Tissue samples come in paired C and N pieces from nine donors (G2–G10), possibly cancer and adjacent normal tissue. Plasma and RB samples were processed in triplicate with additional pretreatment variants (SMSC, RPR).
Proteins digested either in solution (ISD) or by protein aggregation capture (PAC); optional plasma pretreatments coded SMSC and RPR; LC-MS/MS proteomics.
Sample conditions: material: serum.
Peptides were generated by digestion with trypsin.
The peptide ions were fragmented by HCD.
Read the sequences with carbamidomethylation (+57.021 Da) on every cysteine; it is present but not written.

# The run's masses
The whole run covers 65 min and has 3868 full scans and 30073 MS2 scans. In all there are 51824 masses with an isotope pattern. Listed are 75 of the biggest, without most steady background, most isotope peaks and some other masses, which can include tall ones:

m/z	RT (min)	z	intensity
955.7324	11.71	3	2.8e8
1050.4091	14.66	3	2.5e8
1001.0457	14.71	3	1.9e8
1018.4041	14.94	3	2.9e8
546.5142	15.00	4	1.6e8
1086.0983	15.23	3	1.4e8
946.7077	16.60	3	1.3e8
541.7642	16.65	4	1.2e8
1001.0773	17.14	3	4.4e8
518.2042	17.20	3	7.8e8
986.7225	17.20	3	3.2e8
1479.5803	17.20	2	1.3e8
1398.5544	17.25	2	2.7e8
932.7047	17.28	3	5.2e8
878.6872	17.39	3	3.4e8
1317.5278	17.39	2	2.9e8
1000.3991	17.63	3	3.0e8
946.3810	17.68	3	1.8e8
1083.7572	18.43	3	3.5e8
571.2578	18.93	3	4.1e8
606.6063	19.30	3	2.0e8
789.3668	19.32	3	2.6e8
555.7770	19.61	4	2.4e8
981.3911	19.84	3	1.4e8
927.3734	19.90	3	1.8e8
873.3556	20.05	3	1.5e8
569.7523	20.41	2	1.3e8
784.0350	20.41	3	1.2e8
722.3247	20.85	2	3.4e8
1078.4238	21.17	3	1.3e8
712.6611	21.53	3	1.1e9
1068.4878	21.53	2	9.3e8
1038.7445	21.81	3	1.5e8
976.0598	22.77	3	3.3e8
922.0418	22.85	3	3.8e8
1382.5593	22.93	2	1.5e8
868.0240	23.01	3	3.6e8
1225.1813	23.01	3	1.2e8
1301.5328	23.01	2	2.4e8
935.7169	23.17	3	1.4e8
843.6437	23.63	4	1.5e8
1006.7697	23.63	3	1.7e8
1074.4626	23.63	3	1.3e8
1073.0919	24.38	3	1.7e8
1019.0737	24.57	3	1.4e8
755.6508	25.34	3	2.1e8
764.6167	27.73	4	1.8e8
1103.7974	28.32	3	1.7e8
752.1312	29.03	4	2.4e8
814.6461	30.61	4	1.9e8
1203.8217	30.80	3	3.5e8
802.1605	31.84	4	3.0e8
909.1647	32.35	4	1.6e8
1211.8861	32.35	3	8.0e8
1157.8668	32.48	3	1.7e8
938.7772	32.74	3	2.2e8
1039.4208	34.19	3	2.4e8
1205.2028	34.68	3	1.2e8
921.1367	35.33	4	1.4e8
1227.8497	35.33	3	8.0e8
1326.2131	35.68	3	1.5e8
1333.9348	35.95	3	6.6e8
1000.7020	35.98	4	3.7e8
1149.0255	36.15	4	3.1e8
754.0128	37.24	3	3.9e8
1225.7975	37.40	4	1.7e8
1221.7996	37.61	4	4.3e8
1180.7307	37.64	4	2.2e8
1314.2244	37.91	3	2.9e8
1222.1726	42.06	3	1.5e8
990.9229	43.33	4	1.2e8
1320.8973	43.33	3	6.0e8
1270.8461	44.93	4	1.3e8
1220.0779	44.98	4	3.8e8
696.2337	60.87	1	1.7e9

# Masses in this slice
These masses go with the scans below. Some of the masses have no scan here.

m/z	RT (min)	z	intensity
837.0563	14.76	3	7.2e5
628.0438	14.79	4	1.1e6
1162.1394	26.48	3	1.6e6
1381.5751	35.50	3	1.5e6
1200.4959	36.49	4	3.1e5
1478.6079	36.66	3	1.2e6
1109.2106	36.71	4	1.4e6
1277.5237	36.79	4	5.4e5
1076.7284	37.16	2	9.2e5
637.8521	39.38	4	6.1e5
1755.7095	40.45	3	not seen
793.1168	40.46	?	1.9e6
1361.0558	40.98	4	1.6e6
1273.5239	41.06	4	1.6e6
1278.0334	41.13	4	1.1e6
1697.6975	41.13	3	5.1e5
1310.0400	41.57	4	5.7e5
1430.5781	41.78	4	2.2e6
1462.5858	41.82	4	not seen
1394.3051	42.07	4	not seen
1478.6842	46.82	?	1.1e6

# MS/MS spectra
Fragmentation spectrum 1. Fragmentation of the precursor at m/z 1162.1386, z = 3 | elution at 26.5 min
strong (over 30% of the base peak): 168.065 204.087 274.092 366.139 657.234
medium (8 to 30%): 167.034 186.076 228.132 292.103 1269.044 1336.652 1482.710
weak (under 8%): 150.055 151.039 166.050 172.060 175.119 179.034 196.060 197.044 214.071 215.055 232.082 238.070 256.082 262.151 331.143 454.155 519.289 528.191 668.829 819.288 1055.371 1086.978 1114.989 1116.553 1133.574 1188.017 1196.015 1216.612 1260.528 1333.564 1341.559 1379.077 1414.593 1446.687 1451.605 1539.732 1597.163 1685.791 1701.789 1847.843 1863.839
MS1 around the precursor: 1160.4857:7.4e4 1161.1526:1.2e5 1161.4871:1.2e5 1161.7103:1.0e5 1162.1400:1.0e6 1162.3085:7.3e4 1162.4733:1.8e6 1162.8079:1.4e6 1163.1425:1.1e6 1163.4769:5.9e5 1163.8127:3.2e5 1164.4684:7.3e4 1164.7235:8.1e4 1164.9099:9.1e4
Fragment ions:
ion	m/z
y1+	175.12
y2+	262.15
y5+	519.29
b3+	331.14
HexNAc-2H2O oxonium	168.07
HexNAc-H2O oxonium	186.08
HexNAc oxonium	204.09
NeuAc-H2O oxonium	274.09
NeuAc oxonium	292.10
HexHexNAc oxonium	366.14
Hex2HexNAc oxonium	528.19
HexHexNAcNeuAc oxonium	657.23
Y1++	668.83
Y0+	1133.57
Y1+	1336.65
Y1+Fuc+	1482.71
Y2+	1539.73
Y2+Fuc+	1685.79
Y3+	1701.79
Y4+	1863.84
What it could be: {"GLCVN[+2350.8304]ASAVSR": "90%"}

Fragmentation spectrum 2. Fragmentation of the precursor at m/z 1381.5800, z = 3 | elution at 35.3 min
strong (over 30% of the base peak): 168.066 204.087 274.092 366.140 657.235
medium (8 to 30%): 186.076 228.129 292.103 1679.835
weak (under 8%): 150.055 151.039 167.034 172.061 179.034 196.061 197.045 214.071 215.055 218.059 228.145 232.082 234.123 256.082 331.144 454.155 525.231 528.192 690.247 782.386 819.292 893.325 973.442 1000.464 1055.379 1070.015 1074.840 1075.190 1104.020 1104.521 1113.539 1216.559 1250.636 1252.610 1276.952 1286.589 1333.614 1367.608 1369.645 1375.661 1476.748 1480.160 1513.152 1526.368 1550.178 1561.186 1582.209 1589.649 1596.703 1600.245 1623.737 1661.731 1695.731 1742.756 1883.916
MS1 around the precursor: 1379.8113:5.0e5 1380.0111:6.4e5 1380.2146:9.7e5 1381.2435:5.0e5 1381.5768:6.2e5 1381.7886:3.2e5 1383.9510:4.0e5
Fragment ions: -
What it could be: no peptide assigned

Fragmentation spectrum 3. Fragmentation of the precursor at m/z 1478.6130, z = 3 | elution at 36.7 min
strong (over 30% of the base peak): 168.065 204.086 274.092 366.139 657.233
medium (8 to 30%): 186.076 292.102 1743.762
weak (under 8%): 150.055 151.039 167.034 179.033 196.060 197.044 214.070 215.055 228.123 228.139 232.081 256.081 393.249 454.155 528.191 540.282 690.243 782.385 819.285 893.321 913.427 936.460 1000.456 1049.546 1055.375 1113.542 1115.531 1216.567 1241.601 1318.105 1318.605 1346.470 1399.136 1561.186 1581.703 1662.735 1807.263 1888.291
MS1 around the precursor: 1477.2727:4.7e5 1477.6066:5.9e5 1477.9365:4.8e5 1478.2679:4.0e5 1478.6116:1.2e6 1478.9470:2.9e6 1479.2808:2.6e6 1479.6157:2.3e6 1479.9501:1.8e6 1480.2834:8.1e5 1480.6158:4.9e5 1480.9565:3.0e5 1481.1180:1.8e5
Fragment ions:
ion	m/z
y3+	393.25
y4+	540.28
y7+	782.39
y8+	913.43
y9+	1000.46
y10+	1113.54
y11+	1241.60
y9-CH4SO+	936.46
y10-CH4SO+	1049.55
HexNAc-2H2O oxonium	168.07
HexNAc-H2O oxonium	186.08
HexNAc oxonium	204.09
NeuAc-H2O oxonium	274.09
NeuAc oxonium	292.10
HexHexNAc oxonium	366.14
Hex2HexNAc oxonium	528.19
HexHexNAcNeuAc oxonium	657.23
Y1++	1216.57
Y2++	1318.11
Y3++	1399.14
Y5++	1561.19
Y2++ isotope	1318.61
What it could be: {"TLN[+2204.7724]QSSDELQLSMGNAM[+15.9949]FVK": "90%"}

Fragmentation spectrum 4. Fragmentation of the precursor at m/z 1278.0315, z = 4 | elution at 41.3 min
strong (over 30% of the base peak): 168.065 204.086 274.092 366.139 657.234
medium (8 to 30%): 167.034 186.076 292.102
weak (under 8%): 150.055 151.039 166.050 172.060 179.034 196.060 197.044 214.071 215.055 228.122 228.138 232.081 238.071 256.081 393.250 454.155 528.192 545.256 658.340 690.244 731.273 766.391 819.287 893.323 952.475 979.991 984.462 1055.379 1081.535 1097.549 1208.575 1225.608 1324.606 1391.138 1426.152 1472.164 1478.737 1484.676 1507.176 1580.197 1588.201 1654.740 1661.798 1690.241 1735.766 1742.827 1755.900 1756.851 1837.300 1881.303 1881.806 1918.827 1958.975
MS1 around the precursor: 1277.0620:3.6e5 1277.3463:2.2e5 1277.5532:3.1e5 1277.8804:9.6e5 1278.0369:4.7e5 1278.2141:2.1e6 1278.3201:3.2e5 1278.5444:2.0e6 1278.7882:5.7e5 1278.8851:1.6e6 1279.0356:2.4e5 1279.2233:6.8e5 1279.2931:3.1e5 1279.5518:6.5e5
Fragment ions:
ion	m/z
y3+	393.25
y7+	766.39
y9+	984.46
y10+	1097.55
y11+	1225.61
y11-NH3+	1208.58
HexNAc-2H2O oxonium	168.07
HexNAc-H2O oxonium	186.08
HexNAc oxonium	204.09
NeuAc-H2O oxonium	274.09
NeuAc oxonium	292.10
HexHexNAc oxonium	366.14
Hex2HexNAc oxonium	528.19
HexHexNAcNeuAc oxonium	657.23
Y3++	1391.14
Y4++	1472.16
What it could be: {"TLN[+2894.0103]QSSDELQLSMGNAMFVK as its M+2 isotope": "90%"}

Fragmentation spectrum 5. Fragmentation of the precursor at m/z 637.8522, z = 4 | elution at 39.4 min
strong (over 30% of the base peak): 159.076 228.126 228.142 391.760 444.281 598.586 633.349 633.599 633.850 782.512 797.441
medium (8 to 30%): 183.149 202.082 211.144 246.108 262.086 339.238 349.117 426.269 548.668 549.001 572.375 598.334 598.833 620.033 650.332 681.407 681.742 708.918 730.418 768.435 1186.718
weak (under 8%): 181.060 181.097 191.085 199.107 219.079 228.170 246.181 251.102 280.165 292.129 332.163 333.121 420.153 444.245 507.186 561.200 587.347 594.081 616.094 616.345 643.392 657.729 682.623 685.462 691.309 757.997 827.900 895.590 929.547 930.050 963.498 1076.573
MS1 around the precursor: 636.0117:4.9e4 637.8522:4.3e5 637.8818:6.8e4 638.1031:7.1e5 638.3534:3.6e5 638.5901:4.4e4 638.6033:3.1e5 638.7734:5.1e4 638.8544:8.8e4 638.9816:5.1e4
Fragment ions:
ion	m/z
y2+	246.18
y4+	444.28
y5+	572.38
y6+	685.46
y7+	782.51
y7++	391.76
y8+	895.59
y11+	1186.72
y12++	643.39
y13++	708.92
y15+++	548.67
y17++	929.55
y17+++	620.03
y18+++	657.73
y19+++	681.41
y20+++	730.42
y21+++	768.44
y22+++	797.44
y22++++	598.33
y23++++	616.09
b2+	159.08
b3+	246.11
b5+	507.19
b7+	691.31
y2-H2O+	228.17
y4-H2O+	426.27
b6-NH3+	561.20
parent-H2O++++	633.35
parent-NH3++++	633.60
internal PT-H2O	181.10
internal IP-CO	183.15
internal M[+15.9949]A-CO	191.09
internal PT	199.11
internal SN	202.08
internal IP	211.14
internal M[+15.9949]A	219.08
internal NM[+15.9949]	262.09
internal SGF	292.13
internal M[+15.9949]AI	332.16
internal NM[+15.9949]A	333.12
internal PLK	339.24
internal SNM[+15.9949]	349.12
internal ASNM[+15.9949]	420.15
y15+++ isotope	549.00
y22++++ isotope	598.59
y22++++ 2nd isotope	598.83
y23++++ isotope	616.35
parent-NH3++++ isotope	633.85
y19+++ isotope	681.74
y17++ isotope	930.05
What it could be: {"SASNM[+15.9949]AIVDVKMVSGFIPLKPTVK": "99%"}

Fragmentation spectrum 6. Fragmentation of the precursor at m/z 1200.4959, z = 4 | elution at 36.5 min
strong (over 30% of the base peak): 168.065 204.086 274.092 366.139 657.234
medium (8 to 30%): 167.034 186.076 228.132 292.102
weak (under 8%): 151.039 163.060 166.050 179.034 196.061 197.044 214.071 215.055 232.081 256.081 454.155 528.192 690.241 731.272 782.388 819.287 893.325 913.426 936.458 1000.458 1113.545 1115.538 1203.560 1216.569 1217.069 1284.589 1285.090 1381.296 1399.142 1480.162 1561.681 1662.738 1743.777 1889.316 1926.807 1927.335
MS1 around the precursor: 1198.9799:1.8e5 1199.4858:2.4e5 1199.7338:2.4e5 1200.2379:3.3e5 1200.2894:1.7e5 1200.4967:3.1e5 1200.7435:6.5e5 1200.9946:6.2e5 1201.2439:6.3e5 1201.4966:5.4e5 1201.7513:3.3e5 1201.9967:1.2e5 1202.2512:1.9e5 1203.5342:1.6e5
Fragment ions:
ion	m/z
y7+	782.39
y8+	913.43
y9+	1000.46
y10+	1113.55
y9-CH4SO+	936.46
HexNAc-2H2O oxonium	168.07
HexNAc-H2O oxonium	186.08
HexNAc oxonium	204.09
NeuAc-H2O oxonium	274.09
NeuAc oxonium	292.10
HexHexNAc oxonium	366.14
Hex2HexNAc oxonium	528.19
HexHexNAcNeuAc oxonium	657.23
Y1++	1216.57
Y3++	1399.14
Y4++	1480.16
internal LN	228.13
Y1++ isotope	1217.07
What it could be: {"TLN[+2569.9046]QSSDELQLSMGNAM[+15.9949]FVK": "90%"}

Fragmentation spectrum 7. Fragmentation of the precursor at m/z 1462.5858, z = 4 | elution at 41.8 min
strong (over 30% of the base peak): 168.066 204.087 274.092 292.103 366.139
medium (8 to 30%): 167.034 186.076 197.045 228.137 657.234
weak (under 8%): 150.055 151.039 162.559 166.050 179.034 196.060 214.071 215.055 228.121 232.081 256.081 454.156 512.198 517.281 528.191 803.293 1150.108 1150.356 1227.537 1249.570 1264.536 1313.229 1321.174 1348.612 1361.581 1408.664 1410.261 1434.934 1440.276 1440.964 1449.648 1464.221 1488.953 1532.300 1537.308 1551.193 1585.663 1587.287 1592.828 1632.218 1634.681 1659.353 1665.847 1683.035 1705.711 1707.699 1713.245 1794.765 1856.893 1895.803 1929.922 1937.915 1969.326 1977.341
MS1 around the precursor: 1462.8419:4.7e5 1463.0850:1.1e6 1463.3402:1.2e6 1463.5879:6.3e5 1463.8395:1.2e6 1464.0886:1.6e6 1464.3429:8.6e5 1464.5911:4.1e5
Fragment ions: -
What it could be: unknown

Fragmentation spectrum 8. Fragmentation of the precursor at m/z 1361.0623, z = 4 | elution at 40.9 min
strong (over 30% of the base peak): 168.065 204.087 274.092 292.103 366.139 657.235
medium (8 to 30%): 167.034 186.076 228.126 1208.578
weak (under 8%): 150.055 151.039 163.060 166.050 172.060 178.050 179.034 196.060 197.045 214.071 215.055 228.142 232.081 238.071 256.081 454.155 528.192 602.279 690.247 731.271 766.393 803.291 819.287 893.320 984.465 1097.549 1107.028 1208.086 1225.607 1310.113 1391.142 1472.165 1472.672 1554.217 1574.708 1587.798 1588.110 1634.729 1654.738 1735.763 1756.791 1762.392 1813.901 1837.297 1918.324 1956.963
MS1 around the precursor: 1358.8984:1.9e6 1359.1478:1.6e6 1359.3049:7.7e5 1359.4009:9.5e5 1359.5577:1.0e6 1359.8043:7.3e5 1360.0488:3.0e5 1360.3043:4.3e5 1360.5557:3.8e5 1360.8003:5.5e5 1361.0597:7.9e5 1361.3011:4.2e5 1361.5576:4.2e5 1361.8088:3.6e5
Fragment ions:
ion	m/z
y7+	766.39
y9+	984.47
y10+	1097.55
y11+	1225.61
y11-NH3+	1208.58
HexNAc-2H2O oxonium	168.07
HexNAc-H2O oxonium	186.08
HexNAc oxonium	204.09
NeuAc-H2O oxonium	274.09
NeuAc oxonium	292.10
HexHexNAc oxonium	366.14
Hex2HexNAc oxonium	528.19
HexHexNAcNeuAc oxonium	657.24
Y0++	1107.03
Y2++	1310.11
Y3++	1391.14
Y4++	1472.17
Y4++ isotope	1472.67
What it could be: {"TLN[+3226.1323]QSSDELQLSMGNAMFVK as its M+2 isotope": "90%"}

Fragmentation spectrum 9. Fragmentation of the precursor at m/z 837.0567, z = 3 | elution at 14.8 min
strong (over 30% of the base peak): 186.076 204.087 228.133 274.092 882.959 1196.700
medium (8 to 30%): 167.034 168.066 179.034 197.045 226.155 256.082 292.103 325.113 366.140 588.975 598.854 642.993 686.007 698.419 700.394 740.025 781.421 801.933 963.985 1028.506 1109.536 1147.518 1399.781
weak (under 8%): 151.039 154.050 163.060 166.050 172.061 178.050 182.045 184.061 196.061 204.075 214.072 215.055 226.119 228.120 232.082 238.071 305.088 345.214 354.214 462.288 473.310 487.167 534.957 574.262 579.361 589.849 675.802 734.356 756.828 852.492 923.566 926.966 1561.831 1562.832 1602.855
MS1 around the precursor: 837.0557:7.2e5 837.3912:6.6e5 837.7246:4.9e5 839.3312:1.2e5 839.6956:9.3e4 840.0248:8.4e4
Fragment ions:
ion	m/z
y3+	345.21
y4+	473.31
y6+	698.42
y8+	923.57
y8++	462.29
b8+	852.49
HexNAc-2H2O oxonium	168.07
HexNAc-H2O oxonium	186.08
HexNAc oxonium	204.09
NeuAc-H2O oxonium	274.09
NeuAc oxonium	292.10
HexHexNAc oxonium	366.14
Y0++	598.85
Y1++	700.39
Y0+	1196.70
Y1+	1399.78
internal PQ	226.12
internal PK	226.16
internal KPQ	354.21
internal PKPQK	579.36
What it could be: {"ATTPKPQKPTK plus O-linked sugar of composition HexNAc2Hex2NeuAc2 (+1312.455 Da), site not determined": "90%"}

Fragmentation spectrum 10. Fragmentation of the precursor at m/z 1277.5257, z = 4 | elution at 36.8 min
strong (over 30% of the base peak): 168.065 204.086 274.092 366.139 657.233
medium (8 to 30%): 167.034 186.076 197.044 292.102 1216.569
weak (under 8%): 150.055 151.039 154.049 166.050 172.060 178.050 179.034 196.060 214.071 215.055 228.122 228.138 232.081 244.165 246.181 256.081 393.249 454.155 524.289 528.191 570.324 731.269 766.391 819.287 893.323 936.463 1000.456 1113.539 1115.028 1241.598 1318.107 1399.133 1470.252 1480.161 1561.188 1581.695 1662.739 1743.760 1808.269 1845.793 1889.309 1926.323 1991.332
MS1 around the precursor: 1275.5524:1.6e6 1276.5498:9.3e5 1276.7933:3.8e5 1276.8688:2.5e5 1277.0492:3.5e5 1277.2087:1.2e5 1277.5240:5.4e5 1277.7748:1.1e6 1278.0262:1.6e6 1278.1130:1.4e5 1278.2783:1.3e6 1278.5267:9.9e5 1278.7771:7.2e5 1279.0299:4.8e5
Fragment ions:
ion	m/z
y2+	246.18
y3+	393.25
y4+	524.29
y7+	766.39
y9+	1000.46
y10+	1113.54
y11+	1241.60
y9-CH4SO+	936.46
HexNAc-2H2O oxonium	168.07
HexNAc-H2O oxonium	186.08
HexNAc oxonium	204.09
NeuAc-H2O oxonium	274.09
NeuAc oxonium	292.10
HexHexNAc oxonium	366.14
Hex2HexNAc oxonium	528.19
HexHexNAcNeuAc oxonium	657.23
Y0++	1115.03
Y1++	1216.57
Y2++	1318.11
Y3++	1399.13
Y4++	1480.16
Y5++	1561.19
What it could be: {"TLNQSSDELQLSM[+15.9949]GNAMFVK plus an N-glycan near 2878 Da; its composition is open": "90%"}

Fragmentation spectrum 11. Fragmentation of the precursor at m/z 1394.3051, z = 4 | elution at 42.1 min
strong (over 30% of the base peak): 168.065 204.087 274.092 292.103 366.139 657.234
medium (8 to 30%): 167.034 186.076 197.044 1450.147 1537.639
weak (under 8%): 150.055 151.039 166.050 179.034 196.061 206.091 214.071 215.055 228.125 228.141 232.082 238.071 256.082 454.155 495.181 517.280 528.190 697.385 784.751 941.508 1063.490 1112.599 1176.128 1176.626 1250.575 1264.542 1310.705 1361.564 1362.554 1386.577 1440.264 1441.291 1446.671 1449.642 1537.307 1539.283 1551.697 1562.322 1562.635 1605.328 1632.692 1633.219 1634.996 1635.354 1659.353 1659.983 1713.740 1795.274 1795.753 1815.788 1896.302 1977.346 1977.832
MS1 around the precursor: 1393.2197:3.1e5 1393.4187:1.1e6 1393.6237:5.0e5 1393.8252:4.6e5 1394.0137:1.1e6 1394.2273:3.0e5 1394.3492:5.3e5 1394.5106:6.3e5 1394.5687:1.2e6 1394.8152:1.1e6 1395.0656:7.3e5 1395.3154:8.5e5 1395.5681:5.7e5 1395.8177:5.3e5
Fragment ions: -
What it could be: unassigned

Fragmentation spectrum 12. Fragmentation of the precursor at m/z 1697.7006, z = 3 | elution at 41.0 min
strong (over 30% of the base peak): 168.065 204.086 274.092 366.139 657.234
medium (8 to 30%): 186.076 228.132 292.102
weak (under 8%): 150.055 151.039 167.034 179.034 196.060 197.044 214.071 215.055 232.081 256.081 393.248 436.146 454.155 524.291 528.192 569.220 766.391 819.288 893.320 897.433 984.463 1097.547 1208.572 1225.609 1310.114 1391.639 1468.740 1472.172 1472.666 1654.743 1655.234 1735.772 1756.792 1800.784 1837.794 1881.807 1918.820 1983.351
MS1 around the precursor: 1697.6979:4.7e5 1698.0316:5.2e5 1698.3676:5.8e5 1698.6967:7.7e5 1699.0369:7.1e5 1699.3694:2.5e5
Fragment ions:
ion	m/z
y3+	393.25
y4+	524.29
y7+	766.39
y8+	897.43
y9+	984.46
y10+	1097.55
y11+	1225.61
y11-NH3+	1208.57
HexNAc-2H2O oxonium	168.07
HexNAc-H2O oxonium	186.08
HexNAc oxonium	204.09
NeuAc-H2O oxonium	274.09
NeuAc oxonium	292.10
HexHexNAc oxonium	366.14
Hex2HexNAc oxonium	528.19
HexHexNAcNeuAc oxonium	657.23
Y2++	1310.11
Y4++	1472.17
internal LN	228.13
Y4++ isotope	1472.67
What it could be: {"TLNQSSDELQLSMGNAMFVK, glycosylated (about 2878 Da of glycan, composition uncertain)": "90%"}

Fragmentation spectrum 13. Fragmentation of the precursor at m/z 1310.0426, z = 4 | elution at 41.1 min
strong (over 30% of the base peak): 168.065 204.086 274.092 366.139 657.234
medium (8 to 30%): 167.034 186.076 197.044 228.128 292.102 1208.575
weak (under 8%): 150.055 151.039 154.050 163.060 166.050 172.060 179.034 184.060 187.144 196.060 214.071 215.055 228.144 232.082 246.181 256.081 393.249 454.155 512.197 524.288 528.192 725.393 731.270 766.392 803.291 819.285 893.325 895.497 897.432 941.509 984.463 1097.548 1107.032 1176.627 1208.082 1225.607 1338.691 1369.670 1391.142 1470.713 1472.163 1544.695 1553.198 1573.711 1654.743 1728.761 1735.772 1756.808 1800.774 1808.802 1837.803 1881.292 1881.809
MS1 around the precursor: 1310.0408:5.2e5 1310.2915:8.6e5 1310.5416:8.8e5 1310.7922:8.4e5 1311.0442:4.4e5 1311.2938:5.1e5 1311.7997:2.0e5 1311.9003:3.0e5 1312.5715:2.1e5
Fragment ions:
ion	m/z
y2+	246.18
y3+	393.25
y4+	524.29
y7+	766.39
y8+	897.43
y9+	984.46
y10+	1097.55
y11+	1225.61
y12+	1338.69
y16+	1756.81
y11-NH3+	1208.58
a2+	187.14
HexNAc-2H2O oxonium	168.07
HexNAc-H2O oxonium	186.08
HexNAc oxonium	204.09
NeuAc-H2O oxonium	274.09
NeuAc oxonium	292.10
HexHexNAc oxonium	366.14
HexHexNAcFuc oxonium	512.20
Hex2HexNAc oxonium	528.19
HexHexNAcNeuAc oxonium	657.23
Y0++	1107.03
Y3++	1391.14
Y4++	1472.16
Y5++	1553.20
What it could be: {"TLNQSSDELQLSMGNAMFVK, glycosylated (about 3024 Da of glycan, composition uncertain)": "90%"}

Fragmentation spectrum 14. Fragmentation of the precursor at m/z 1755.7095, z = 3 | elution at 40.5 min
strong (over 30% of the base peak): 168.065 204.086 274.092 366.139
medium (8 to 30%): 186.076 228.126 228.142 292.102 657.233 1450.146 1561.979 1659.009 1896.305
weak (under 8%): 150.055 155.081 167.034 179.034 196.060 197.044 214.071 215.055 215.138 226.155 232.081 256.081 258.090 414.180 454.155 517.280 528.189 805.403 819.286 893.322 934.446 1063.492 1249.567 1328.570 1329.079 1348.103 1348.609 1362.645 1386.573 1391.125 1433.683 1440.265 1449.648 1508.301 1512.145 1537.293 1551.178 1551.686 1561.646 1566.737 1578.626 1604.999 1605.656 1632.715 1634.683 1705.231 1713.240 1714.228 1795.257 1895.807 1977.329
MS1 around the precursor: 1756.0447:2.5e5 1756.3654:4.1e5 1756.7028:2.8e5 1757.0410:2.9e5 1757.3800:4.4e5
Fragment ions:
ion	m/z
y4+	517.28
y6+	805.40
y7+	934.45
y8+	1063.49
y9+	1249.57
y10+	1362.65
y11+	1433.68
b14+	1632.72
a2+	215.14
HexNAc-2H2O oxonium	168.07
HexNAc-H2O oxonium	186.08
HexNAc oxonium	204.09
NeuAc-H2O oxonium	274.09
NeuAc oxonium	292.10
HexHexNAc oxonium	366.14
Hex2HexNAc oxonium	528.19
HexHexNAcNeuAc oxonium	657.23
Y0++	1348.10
Y1++	1449.65
Y2++	1551.18
Y4++	1713.24
internal PG	155.08
internal KP	226.16
internal PC	258.09
internal PGVC	414.18
Y0++ isotope	1348.61
Y1++ isotope	1450.15
Y2++ isotope	1551.69
What it could be: {"ELPGVCN[+2569.9046]ETMMALWEECKPCLK": "90%"}

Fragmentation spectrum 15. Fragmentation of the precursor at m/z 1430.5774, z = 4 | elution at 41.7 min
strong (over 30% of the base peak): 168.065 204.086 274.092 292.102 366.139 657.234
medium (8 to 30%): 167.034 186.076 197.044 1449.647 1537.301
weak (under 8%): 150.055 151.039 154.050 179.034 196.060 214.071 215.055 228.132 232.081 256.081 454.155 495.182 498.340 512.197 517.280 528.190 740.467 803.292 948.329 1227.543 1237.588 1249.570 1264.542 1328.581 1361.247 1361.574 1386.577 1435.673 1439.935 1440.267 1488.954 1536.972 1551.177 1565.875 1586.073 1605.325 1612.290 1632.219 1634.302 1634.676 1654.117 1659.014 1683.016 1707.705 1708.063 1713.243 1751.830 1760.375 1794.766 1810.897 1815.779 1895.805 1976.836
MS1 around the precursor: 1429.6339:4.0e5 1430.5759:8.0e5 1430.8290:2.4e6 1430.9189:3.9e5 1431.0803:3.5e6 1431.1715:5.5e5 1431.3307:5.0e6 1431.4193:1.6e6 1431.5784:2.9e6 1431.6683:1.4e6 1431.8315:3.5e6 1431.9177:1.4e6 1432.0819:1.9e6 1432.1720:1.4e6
Fragment ions: -
What it could be: not identified

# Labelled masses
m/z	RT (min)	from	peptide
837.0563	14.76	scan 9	ATTPKPQKPTK plus O-linked sugar of composition HexNAc2Hex2NeuAc2 (+1312.455 Da), site not determined
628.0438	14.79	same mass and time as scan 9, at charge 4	ATTPKPQKPTK with O-linked sugar of composition HexNAc2Hex2NeuAc2 (+1312.455 Da) (unlocalised)
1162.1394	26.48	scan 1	GLCVN[+2350.8304]ASAVSR
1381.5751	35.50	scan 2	unlabelled
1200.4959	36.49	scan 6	TLN[+2569.9046]QSSDELQLSMGNAM[+15.9949]FVK
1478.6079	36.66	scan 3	TLN[+2204.7724]QSSDELQLSMGNAM[+15.9949]FVK
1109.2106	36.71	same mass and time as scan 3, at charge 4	TLN[+2204.7724]QSSDELQLSMGNAM[+15.9949]FVK
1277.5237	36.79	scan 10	TLNQSSDELQLSM[+15.9949]GNAMFVK plus an N-glycan near 2878 Da; its composition is open
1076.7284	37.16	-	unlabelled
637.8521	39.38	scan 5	SASNM[+15.9949]AIVDVKMVSGFIPLKPTVK
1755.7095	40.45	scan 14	ELPGVCN[+2569.9046]ETMMALWEECKPCLK
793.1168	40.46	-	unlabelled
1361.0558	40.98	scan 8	TLN[+3226.1323]QSSDELQLSMGNAMFVK as its M+2 isotope
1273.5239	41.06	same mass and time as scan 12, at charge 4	TLNQSSDELQLSMGNAMFVK, glycosylated (about 2878 Da of glycan, composition uncertain)
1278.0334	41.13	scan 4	TLN[+2894.0103]QSSDELQLSMGNAMFVK as its M+2 isotope
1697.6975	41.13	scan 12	TLNQSSDELQLSMGNAMFVK carrying about 2878 Da of N-glycan of unsettled composition
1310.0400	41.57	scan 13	TLNQSSDELQLSMGNAMFVK plus an N-glycan near 3024 Da; its composition is open
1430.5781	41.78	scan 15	unlabelled
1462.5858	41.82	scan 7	unlabelled
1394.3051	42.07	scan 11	unlabelled
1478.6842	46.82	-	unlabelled